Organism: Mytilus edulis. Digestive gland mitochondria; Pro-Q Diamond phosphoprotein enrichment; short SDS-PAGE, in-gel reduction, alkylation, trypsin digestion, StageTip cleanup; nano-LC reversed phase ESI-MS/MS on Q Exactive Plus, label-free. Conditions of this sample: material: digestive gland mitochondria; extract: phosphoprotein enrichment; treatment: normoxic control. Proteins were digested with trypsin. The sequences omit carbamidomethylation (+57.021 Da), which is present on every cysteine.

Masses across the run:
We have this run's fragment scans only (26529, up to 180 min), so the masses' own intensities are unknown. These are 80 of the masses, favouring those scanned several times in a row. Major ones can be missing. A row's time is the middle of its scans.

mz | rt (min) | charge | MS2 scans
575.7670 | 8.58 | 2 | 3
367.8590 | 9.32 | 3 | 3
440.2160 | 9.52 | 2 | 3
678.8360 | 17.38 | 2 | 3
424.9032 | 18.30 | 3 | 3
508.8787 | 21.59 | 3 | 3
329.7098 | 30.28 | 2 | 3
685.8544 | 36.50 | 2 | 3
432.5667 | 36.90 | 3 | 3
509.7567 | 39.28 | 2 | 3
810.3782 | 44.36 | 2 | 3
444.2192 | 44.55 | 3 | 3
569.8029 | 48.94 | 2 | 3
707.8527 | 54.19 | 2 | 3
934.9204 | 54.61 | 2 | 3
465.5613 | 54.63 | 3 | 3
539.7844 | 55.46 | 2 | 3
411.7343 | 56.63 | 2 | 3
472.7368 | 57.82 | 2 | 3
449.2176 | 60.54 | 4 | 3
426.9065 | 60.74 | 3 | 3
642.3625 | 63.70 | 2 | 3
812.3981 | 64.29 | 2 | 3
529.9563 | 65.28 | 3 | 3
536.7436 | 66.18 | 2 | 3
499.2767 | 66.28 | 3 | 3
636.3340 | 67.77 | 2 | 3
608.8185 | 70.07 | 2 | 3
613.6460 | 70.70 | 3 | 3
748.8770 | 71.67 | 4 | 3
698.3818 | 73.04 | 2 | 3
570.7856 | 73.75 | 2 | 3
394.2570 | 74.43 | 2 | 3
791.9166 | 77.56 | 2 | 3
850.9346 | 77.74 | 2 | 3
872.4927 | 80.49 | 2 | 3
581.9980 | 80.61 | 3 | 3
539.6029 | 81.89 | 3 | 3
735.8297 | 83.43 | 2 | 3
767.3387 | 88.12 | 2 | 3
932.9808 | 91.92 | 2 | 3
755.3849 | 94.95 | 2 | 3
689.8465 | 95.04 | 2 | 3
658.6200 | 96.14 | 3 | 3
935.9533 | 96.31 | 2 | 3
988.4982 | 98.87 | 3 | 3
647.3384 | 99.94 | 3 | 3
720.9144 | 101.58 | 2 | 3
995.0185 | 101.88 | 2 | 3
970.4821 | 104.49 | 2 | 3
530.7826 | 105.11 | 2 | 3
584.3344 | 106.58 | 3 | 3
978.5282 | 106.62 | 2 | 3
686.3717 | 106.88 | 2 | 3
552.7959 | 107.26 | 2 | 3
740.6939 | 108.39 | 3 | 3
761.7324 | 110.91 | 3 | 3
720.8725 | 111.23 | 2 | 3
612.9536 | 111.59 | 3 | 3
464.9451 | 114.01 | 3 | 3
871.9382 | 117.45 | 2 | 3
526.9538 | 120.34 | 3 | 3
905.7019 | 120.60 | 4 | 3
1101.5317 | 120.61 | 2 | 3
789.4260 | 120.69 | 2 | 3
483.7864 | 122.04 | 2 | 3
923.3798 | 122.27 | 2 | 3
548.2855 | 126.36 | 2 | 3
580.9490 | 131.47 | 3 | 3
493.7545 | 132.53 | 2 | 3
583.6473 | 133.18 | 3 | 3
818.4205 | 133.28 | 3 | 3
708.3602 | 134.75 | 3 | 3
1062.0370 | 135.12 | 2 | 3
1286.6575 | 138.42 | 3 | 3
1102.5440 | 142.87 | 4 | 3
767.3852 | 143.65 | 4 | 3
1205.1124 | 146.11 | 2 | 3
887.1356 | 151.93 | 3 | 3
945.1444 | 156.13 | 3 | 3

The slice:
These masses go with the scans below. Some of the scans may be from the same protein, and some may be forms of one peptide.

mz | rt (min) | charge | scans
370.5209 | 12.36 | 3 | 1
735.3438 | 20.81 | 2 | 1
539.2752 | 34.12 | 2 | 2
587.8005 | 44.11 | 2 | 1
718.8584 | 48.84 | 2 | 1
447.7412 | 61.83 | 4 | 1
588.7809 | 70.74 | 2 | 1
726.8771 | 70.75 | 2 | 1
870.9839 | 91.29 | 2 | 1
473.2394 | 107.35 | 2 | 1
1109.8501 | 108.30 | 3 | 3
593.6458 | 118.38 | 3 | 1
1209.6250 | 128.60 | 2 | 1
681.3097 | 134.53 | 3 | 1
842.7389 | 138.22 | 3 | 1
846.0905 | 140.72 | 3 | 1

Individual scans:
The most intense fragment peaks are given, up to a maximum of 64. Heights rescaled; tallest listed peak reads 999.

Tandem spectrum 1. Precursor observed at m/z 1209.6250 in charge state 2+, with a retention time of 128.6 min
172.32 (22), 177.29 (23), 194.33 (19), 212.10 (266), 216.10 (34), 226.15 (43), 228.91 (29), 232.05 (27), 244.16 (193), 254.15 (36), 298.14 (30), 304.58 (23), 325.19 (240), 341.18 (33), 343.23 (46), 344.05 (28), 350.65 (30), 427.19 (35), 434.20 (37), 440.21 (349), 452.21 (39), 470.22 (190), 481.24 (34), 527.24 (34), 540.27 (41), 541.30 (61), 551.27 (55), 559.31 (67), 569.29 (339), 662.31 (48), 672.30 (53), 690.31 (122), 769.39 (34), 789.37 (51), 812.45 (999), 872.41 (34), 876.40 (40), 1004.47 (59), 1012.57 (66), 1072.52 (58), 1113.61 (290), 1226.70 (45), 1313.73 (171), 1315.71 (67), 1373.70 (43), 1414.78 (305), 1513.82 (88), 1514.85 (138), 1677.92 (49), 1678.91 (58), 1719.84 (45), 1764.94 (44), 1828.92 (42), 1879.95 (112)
Peak assignments: y2 (244.16); y3 (343.23); y5 (559.31); y8 (812.45); y10 (1012.57); y11 (1113.61); y12 (1226.70); y13 (1313.73); y14 (1414.78); b2 (216.10); b4 (427.19); b5 (540.27); b9 (1004.47); y2-H2O (226.15); y5-H2O (541.30); internal-PN (212.10); internal-PGV (254.15); internal-PNI (325.19); internal-PGVS (341.18); internal-PNID (440.21); internal-PGVSE (470.22); internal-PGVSEV (569.29); internal-PNIDSY (690.31)
Hits:
1) SQPNIDSYVTSITSIPGVSEVPK (prob. 0.99)

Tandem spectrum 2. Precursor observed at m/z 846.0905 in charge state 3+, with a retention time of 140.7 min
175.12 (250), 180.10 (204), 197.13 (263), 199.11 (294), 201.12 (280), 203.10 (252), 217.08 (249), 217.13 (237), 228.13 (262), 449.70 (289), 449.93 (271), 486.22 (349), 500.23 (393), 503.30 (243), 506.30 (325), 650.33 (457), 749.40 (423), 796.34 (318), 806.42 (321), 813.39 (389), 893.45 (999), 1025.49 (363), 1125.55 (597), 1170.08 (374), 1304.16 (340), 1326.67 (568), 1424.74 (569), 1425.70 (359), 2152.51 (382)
Peak assignments: y1 (175.12); y5 (650.33); y6 (749.40); y7 (806.42); y8 (893.45); y10 (1125.55); y13 (1424.74); b2 (199.11); b9 2+ (500.23); b15-H2O 2+ (813.39); internal-SL (201.12); internal-TT (203.10); internal-LN (228.13)
Hits:
1) TPTYGDLNHLVSLTMSGVTTCLR (prob. 0.90)

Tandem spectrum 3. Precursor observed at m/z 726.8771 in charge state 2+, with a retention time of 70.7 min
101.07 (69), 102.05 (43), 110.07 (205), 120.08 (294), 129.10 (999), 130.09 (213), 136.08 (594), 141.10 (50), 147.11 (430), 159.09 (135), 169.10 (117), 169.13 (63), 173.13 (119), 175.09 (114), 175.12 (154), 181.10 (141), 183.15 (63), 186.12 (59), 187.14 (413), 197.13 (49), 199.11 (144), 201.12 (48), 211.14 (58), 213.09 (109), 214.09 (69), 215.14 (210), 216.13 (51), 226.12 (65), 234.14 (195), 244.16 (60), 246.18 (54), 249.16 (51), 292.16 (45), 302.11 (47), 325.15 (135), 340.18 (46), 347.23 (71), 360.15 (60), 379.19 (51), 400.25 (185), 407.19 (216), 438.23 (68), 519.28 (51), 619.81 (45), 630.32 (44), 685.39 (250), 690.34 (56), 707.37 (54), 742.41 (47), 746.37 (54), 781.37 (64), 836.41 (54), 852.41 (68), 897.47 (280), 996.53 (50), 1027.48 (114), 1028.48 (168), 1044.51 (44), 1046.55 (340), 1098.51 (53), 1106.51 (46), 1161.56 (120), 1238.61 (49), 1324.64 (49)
Peak assignments: y1 (147.11); y2 (234.14); y3 (347.23); y6 (707.37); y7 (836.41); y9 (1046.55); y10 (1161.56); y11 (1324.64); b2 (292.16); b3 (407.19); b6 (746.37); b9 (1106.51); y1-H2O (129.10); y1-NH3 (130.09); y2-H2O (216.13); y6-NH3 (690.34); a3 (379.19); internal-PIE (340.18); imm(E) (102.05); imm(Y) (136.08)
Hits:
1) KYDPIECSILSK (prob. 0.99)

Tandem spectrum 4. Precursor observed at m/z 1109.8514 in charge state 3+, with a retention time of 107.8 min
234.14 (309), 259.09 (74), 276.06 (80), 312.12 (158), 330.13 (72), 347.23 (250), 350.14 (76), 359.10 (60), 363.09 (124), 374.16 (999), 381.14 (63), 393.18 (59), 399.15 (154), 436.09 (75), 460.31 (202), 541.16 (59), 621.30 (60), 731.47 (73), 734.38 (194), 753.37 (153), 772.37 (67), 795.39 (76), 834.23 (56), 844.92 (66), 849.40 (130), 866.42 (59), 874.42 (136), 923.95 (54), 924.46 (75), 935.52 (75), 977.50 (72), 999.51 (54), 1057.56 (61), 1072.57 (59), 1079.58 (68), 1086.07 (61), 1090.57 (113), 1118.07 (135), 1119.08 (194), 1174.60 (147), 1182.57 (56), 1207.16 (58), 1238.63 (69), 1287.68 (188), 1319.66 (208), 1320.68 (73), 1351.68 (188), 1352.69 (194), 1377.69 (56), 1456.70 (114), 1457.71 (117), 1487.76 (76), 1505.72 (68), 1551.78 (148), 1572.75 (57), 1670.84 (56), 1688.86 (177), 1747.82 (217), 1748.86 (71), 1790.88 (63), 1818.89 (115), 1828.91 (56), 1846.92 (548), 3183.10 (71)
Peak assignments: y2 (234.14); y3 (347.23); y4 (460.31); y7 (731.47); y9 (935.52); y11 (1079.58); y15 (1351.68); y17 (1551.78); y18 (1688.86); y18 2+ (844.92); y23 2+ (1118.07); y25 2+ (1238.63); b3 (330.13); y18-H2O (1670.84); y23-CH4SO 2+ (1086.07); b3-H2O (312.12); b4-H2O (399.15); b7-H2O (834.23); internal-SCD (363.09); internal-CDC (436.09); y15 M+1 (1352.69)
Hits:
1) EAESCDCLQGFQLTHSLGGGTGSGM[Oxidation]GTLLISK (prob. 0.90)

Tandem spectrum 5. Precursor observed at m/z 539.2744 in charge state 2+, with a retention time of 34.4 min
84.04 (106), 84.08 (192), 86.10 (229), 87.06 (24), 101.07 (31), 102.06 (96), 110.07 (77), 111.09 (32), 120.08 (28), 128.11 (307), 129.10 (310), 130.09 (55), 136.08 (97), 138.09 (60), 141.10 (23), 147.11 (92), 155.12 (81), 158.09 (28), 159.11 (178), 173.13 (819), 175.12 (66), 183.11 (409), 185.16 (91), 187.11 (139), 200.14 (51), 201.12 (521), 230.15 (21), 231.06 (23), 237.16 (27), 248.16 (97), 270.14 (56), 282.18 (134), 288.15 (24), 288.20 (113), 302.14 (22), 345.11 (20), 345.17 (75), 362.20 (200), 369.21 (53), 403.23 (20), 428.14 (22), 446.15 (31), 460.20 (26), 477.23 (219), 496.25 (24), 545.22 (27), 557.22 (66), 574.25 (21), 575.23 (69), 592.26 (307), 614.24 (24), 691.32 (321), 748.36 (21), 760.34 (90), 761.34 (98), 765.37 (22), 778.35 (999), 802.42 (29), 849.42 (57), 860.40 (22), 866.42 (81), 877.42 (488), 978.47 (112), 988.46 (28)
Peak assignments: y1 (147.11); y2 (248.16); y3 (362.20); y4 (477.23); y5 (592.26); y6 (691.32); y7 (778.35); y8 (877.42); y9 (978.47); b2 (201.12); y1-H2O (129.10); y1-NH3 (130.09); y2-H2O (230.15); y3-NH3 (345.17); y4-NH3 (460.20); y5-H2O (574.25); y5-NH3 (575.23); y7-H2O (760.34); y7-NH3 (761.34); y8-NH3 (860.40); b2-H2O (183.11); b3-H2O (282.18); b4-H2O (369.21); a2 (173.13); internal-VS-CO (159.11); internal-VS (187.11); internal-DD (231.06); internal-TVS-H2O (270.14); internal-TVS (288.15); internal-DDN (345.11); internal-DDNT (446.15); imm(K-NH3) (84.08); imm(N) (87.06)
Hits:
1) VTVSVDDNTK (prob. 0.99)

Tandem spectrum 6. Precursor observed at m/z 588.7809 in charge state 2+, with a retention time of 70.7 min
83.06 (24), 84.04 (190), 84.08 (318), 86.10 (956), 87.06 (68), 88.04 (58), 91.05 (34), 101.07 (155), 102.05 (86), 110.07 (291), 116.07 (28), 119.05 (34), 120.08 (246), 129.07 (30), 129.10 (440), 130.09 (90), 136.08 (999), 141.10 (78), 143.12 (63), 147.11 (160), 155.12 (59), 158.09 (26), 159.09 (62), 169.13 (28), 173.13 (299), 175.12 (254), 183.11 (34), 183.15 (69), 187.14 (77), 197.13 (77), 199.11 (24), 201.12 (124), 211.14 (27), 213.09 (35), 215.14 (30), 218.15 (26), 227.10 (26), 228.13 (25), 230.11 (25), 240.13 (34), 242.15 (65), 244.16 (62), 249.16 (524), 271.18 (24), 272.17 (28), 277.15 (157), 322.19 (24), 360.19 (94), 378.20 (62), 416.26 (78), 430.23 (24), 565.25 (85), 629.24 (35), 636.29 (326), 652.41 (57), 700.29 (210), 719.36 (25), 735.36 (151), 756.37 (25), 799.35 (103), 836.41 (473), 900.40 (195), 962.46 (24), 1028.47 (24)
Peak assignments: y1 (175.12); y2 (322.19); y4 (629.24); y5 (700.29); y6 (799.35); y7 (900.40); b2 (277.15); b3 (378.20); y1-NH3 (158.09); y4-CH4SO (565.25); y5-CH4SO (636.29); y6-CH4SO (735.36); y7-CH4SO (836.41); b3-H2O (360.19); a2 (249.16); internal-TV-CO (173.13); internal-TV-H2O (183.11); internal-LT-CO (187.14); internal-LT-H2O (197.13); internal-TV (201.12); internal-LT (215.14); imm(L/I) (86.10); imm(F) (120.08); imm(Y) (136.08)
Hits:
1) YLTVACM[Oxidation]FR (prob. 0.99)

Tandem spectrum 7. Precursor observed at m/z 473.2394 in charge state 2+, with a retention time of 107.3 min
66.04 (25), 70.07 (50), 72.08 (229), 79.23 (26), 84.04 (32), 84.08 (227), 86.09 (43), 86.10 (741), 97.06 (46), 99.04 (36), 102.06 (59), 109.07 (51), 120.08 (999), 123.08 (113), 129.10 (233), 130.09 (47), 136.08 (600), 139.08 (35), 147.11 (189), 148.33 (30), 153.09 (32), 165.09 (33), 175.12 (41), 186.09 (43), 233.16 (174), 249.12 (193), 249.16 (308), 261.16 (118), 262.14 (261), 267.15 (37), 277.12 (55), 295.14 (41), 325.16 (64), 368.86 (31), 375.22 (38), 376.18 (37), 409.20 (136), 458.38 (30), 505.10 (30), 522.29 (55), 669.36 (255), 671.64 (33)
Peak assignments: y1 (147.11); y2 (262.14); y3 (375.22); y4 (522.29); y5 (669.36); b2 (277.12); y1-H2O (129.10); y1-NH3 (130.09); a2 (249.12); internal-FL-CO (233.16); internal-FL (261.16); internal-FF (295.14); internal-FLD (376.18); imm(E-H2O) (84.04); imm(K-NH3) (84.08); imm(L/I) (86.10); imm(E) (102.06); imm(F) (120.08)
Hits:
1) FEFFLDK (prob. 0.98)

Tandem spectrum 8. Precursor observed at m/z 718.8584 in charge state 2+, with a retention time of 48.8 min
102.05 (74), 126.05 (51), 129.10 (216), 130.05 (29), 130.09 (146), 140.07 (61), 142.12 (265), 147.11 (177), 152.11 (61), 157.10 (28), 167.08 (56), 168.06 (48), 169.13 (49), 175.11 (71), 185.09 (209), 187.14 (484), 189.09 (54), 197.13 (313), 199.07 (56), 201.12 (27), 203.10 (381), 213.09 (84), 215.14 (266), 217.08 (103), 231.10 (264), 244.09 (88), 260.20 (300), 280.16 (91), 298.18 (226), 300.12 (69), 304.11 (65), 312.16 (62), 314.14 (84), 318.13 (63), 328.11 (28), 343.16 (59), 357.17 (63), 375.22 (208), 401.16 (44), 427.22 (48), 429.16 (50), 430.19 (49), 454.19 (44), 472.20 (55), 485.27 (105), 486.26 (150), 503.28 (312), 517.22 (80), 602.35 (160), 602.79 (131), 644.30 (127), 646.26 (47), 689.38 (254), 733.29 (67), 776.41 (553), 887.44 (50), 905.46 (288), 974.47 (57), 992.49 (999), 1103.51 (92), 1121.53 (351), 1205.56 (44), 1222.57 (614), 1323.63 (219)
Peak assignments: y1 (147.11); y2 (260.20); y3 (375.22); y4 (503.28); y5 (602.35); y6 (689.38); y7 (776.41); y8 (905.46); y9 (992.49); y10 (1121.53); y11 (1222.57); y12 (1323.63); b2 (215.14); y1-H2O (129.10); y1-NH3 (130.09); y4-H2O (485.27); y4-NH3 (486.26); y8-H2O (887.44); y9-H2O (974.47); y10-H2O (1103.51); y11-NH3 (1205.56); y11-H2O 2+ (602.79); b2-H2O (197.13); b3-H2O (298.18); b4-H2O (427.22); a2 (187.14); internal-TT-CO (175.11); internal-TT-H2O (185.09); internal-ES-CO (189.09); internal-ES-H2O (199.07); internal-TT (203.10); internal-TE-H2O (213.09); internal-ES (217.08); internal-TE (231.10); internal-QD (244.09); internal-TES-H2O (300.12); internal-SES (304.11); internal-TES (318.13); internal-VQD (343.16); internal-QDL (357.17); imm(E) (102.05)
Hits:
1) ITTESESSVQDLK (prob. 0.99)

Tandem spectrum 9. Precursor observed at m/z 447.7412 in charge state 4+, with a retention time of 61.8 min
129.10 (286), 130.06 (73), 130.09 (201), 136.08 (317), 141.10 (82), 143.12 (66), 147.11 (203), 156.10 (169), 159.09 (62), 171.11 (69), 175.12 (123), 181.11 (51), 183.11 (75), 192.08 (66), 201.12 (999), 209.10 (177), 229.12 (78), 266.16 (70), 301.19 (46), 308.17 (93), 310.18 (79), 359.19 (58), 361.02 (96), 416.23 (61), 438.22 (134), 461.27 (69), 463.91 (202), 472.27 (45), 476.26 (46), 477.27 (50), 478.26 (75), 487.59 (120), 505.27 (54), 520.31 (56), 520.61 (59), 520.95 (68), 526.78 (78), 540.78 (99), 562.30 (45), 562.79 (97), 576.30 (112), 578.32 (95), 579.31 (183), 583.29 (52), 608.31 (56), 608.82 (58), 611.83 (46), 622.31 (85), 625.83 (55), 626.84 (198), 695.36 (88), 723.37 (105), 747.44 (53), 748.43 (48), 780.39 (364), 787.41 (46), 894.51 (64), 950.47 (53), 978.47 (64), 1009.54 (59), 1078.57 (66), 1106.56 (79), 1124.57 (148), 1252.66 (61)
Peak assignments: y1 (147.11); y2 (310.18); y4 (520.31); y6 (747.44); y7 (894.51); y8 (1009.54); y8 2+ (505.27); y9 (1124.57); y9 2+ (562.79); y10 (1252.66); y10 2+ (626.84); y11 2+ (695.36); y11 3+ (463.91); y12 3+ (487.59); y13 3+ (520.61); b2 (229.12); y1-H2O (129.10); y1-NH3 (130.09); y9-H2O (1106.56); a2 (201.12); internal-VA-CO (143.12); internal-VA (171.11); internal-AH-CO (181.11); internal-AH (209.10); internal-HK (266.16); imm(Y) (136.08); y13 3+ M+1 (520.95)
Hits:
1) DIVAHKDDFARPLYK (prob. 0.99)

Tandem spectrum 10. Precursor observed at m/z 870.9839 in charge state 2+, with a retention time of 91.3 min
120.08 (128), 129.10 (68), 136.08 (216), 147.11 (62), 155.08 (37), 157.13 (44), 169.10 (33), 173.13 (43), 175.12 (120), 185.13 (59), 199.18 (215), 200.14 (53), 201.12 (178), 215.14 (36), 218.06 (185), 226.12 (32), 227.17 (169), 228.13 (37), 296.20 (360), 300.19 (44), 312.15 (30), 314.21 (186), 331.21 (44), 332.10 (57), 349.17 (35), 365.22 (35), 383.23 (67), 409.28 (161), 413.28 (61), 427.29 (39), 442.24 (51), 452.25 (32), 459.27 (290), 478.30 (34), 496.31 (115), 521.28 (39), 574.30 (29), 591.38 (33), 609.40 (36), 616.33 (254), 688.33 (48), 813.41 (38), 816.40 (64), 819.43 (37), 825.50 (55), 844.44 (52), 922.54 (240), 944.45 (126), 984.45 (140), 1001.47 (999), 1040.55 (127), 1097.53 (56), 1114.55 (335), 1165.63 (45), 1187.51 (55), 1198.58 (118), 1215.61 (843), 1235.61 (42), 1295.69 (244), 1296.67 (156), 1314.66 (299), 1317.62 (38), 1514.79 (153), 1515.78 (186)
Peak assignments: y1 (175.12); y3 (331.21); y4 (459.27); y5 (574.30); y6 (688.33); y7 (816.40); y8 (944.45); y9 (1001.47); y10 (1114.55); y11 (1215.61); y12 (1314.66); y14 (1514.79); b2 (227.17); b3 (314.21); b4 (427.29); y4-NH3 (442.24); y9-NH3 (984.45); y10-NH3 (1097.53); y11-NH3 (1198.58); y12-H2O (1296.67); b3-H2O (296.20); b4-H2O (409.28); b6-H2O (609.40); a2 (199.18); internal-IS-CO (173.13); internal-IS (201.12); internal-TI (215.14); internal-SLV (300.19); internal-ISLV (413.28); y14 M+1 (1515.78)
Hits:
1) IISLVTIGQQNDQGVR (prob. 0.99)

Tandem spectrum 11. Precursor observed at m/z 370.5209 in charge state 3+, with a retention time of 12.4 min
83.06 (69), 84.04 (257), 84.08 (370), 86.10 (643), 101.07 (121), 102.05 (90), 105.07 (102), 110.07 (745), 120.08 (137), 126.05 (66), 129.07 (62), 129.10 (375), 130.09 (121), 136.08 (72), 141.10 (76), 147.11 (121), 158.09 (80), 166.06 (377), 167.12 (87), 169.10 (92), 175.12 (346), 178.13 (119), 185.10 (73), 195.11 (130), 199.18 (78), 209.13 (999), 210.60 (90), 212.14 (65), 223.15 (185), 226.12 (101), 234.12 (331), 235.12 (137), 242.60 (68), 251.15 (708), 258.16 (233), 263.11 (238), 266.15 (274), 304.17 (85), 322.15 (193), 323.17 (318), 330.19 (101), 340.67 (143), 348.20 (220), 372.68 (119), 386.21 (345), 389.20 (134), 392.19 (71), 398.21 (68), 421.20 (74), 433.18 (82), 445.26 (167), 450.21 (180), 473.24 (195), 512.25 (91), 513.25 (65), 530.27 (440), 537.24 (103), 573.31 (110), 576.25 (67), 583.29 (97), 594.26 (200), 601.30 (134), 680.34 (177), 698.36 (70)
Peak assignments: y1 (175.12); y2 (322.15); y3 (450.21); y4 (537.24); y5 (594.26); b2 (251.15); b3 (348.20); b4 (445.26); b6 (573.31); y1-NH3 (158.09); y2-CH4SO (258.16); y3-CH4SO (386.21); y3-NH3 (433.18); y4-CH4SO (473.24); y5-CH4SO (530.27); y5-H2O (576.25); y6-CH4SO (601.30); y7-CH4SO (698.36); y7-H2O 2+ (372.68); y8-H2O 2+ (421.20); b3-H2O (330.19); a2 (223.15); internal-PAG (226.12); internal-PPA (266.15); internal-PPAG (323.17); imm(Q-NH3) (84.04); imm(L/I) (86.10); imm(Q) (101.07); imm(H) (110.07)
Hits:
1) LHPPAGSQM[Oxidation]R (prob. 0.99)

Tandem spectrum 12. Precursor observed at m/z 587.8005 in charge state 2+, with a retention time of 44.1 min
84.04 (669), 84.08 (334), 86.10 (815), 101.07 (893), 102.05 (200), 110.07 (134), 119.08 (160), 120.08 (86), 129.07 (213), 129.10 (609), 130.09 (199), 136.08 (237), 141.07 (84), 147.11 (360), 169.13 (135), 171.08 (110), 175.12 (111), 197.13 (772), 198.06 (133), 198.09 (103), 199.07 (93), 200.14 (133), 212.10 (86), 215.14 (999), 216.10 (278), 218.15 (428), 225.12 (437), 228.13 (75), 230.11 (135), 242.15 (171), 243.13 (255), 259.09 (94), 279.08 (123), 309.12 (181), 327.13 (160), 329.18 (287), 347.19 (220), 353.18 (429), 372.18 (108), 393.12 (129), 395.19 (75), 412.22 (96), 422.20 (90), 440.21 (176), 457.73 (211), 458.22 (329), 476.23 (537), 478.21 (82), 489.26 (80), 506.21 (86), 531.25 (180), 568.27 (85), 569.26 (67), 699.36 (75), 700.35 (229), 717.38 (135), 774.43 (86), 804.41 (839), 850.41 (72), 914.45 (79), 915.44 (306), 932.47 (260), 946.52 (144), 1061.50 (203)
Peak assignments: y1 (147.11); y3 (347.19); y4 (476.23); y6 (717.38); b2 (216.10); b3 (329.18); b4 (458.22); b6 (699.36); y1-H2O (129.10); y1-NH3 (130.09); y6-NH3 (700.35); b2-H2O (198.09); b2-NH3 (199.07); b4-H2O (440.21); b5-H2O (568.27); b5-NH3 (569.26); imm(E-H2O) (84.04); imm(K-NH3) (84.08); imm(L/I) (86.10); imm(Q) (101.07); imm(E) (102.05)
Hits:
1) SQIEQLEAEK (prob. 0.95)

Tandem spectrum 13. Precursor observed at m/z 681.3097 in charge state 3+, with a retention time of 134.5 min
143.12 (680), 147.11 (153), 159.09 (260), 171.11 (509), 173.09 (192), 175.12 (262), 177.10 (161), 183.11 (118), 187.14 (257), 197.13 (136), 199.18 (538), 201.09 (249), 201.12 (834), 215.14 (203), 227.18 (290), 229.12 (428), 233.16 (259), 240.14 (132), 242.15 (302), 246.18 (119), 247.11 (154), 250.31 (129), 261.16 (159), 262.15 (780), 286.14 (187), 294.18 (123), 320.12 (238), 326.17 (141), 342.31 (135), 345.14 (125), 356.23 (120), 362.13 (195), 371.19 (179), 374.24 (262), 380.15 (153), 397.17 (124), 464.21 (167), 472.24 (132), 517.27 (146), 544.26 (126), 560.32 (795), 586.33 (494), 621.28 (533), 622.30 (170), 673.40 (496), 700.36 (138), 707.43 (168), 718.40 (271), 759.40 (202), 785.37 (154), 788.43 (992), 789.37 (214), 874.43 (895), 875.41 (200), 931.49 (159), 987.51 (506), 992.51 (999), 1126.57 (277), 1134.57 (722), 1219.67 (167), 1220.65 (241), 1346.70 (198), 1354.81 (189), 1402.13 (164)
Peak assignments: none made
Hits: unknown

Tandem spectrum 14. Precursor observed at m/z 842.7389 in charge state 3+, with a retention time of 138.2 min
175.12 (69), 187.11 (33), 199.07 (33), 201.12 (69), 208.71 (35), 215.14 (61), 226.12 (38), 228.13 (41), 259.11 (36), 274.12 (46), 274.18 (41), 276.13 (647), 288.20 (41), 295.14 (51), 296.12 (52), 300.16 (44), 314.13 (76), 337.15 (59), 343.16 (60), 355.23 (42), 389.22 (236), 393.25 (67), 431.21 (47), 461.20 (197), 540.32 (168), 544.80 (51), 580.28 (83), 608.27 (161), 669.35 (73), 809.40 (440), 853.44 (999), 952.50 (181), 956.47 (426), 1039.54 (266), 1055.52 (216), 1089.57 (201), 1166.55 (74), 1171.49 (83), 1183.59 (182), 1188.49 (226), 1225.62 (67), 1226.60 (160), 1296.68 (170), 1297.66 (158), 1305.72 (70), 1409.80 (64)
Peak assignments: y3 (393.25); y4 (540.32); y5 (669.35); y7 (853.44); y8 (952.50); y9 (1039.54); y10 (1225.62); b5 2+ (300.16); b10 (1188.49); internal-PSE-H2O (296.12); internal-PSE (314.13); internal-PSEF (461.20)
Hits:
1) ENKLNEEESDIWSVPSEFFVK (prob. 0.90)

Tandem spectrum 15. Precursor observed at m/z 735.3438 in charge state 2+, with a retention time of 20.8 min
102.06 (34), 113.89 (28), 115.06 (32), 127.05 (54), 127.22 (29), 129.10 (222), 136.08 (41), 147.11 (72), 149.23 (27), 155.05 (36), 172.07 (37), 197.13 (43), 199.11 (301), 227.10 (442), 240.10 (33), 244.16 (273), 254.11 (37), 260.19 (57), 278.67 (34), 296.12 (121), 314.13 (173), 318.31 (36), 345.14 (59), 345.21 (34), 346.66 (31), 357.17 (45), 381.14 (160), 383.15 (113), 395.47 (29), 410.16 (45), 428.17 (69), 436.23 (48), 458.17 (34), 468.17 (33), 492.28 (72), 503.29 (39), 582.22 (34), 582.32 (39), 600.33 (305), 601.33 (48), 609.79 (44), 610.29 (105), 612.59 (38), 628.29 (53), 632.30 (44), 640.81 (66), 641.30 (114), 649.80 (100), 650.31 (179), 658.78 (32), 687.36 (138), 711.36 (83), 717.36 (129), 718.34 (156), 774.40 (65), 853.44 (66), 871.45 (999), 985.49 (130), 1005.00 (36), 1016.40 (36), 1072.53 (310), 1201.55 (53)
Peak assignments: y1 (147.11); y2 (244.16); y3 (345.21); y5 (503.29); y6 (600.33); y7 (687.36); y8 (774.40); y9 (871.45); y9 2+ (436.23); y10 (985.49); y11 (1072.53); y12 (1201.55); b2 (172.07); y1-H2O (129.10); y6-H2O (582.32); y9-H2O (853.44); y13-H2O 2+ (640.81); y13-NH3 2+ (641.30); b2-NH3 (155.05); b4-NH3 (381.14); b5-NH3 (468.17); b6-NH3 (582.22); internal-PT (199.11); internal-PE (227.10); internal-PES-H2O (296.12); internal-PES (314.13); internal-PTGT (357.17); internal-NPES (428.17); imm(E) (102.06)
Hits:
1) GNPESNPSSPTGTPK (prob. 0.99)

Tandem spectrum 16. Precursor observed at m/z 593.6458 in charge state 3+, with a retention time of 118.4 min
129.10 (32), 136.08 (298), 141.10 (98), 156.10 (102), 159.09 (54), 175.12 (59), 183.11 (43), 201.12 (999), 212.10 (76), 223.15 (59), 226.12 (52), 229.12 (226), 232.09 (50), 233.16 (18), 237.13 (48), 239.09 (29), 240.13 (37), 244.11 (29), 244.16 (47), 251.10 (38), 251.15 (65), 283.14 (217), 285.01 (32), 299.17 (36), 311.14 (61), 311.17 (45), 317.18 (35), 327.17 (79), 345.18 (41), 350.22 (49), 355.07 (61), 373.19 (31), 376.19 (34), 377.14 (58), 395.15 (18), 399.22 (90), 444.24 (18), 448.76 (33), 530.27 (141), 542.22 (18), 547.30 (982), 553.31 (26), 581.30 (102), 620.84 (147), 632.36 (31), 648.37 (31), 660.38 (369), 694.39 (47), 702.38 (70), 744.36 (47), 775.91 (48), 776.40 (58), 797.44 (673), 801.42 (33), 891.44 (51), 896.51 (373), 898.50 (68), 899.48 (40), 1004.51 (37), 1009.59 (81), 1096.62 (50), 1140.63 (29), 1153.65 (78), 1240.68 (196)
Peak assignments: y1 (175.12); y4 (547.30); y5 (660.38); y6 (797.44); y6 2+ (399.22); y7 (896.51); y7 2+ (448.76); y8 (1009.59); y9 (1096.62); y10 (1153.65); y11 (1240.68); y11 2+ (620.84); y12 2+ (702.38); y13 2+ (775.91); b2 (229.12); b3 (376.19); y4-NH3 (530.27); a2 (201.12); internal-HI-CO (223.15); internal-PQ (226.12); internal-SGS (232.09); internal-VH (237.13); internal-YS (251.10); internal-HI (251.15); internal-FY-CO (283.14); internal-FY (311.14); internal-SGSI (345.18); internal-IVH (350.22); internal-PQF (373.19); internal-YSGS (395.15); imm(Y) (136.08); y13 2+ M+1 (776.40)
Hits:
1) DIFYSGSIVHIPQFR (prob. 0.99)

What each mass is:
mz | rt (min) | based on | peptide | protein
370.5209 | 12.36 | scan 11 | LHPPAGSQM[Oxidation]R | Major facilitator superfamily (MFS) profile domain-containing protein (A0A8S3QGH7)
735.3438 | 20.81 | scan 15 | GNPESNPSSPTGTPK | Major facilitator superfamily (MFS) profile domain-containing protein (A0A8S3QGH7)
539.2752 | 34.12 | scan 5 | VTVSVDDNTK | Major facilitator superfamily (MFS) profile domain-containing protein (A0A8S3QGH7)
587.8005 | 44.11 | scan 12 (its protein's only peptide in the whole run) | SQIEQLEAEK | Uncharacterized protein (A0A8S3RBJ4) (rests on one peptide)
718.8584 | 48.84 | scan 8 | ITTESESSVQDLK | Major facilitator superfamily (MFS) profile domain-containing protein (A0A8S3QGH7)
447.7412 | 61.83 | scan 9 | DIVAHKDDFARPLYK | Major facilitator superfamily (MFS) profile domain-containing protein (A0A8S3QGH7)
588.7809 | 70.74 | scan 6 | YLTVACM[Oxidation]FR | Tubulin beta chain (A0A8S3QW63)
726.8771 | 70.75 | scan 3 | KYDPIECSILSK | TCTEX1D2 (A0A8S3VBT0)
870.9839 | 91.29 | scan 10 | IISLVTIGQQNDQGVR | TCTEX1D2 (A0A8S3VBT0)
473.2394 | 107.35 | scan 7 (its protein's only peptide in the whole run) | FEFFLDK | BTB domain-containing protein (A0A8S3U459) (rests on one peptide)
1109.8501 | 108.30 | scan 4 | EAESCDCLQGFQLTHSLGGGTGSGM[Oxidation]GTLLISK | Tubulin beta chain (A0A8S3QW63)
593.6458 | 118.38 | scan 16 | DIFYSGSIVHIPQFR | Major facilitator superfamily (MFS) profile domain-containing protein (A0A8S3QGH7)
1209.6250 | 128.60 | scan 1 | SQPNIDSYVTSITSIPGVSEVPK | Major facilitator superfamily (MFS) profile domain-containing protein (A0A8S3QGH7)
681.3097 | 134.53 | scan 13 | unlabelled | -
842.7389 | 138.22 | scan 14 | ENKLNEEESDIWSVPSEFFVK | Major facilitator superfamily (MFS) profile domain-containing protein (A0A8S3QGH7)
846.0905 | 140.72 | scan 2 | TPTYGDLNHLVSLTMSGVTTCLR | a variant or close relative of Tubulin beta chain (A0A8S3QW63)

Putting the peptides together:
- Scans 1, 5, 8, 9, 11, 14, 15 and 16: 8 peptides of Major facilitator superfamily (MFS) profile domain-containing protein (MEDL_10382, A0A8S3QGH7). These scans cover residues 130-142, 155-190, 221-230, 270-279, 285-299 and 301-338 of its 576 residues.
- Scans 2, 4 and 6: 3 peptides of Tubulin beta chain (MEDL_13752, A0A8S3QW63) or of its close relatives.
- Scans 3 and 10: 2 peptides of TCTEX1D2 (MEDL_66302, A0A8S3VBT0). These scans cover residues 88-99 and 119-134 of its 170 residues.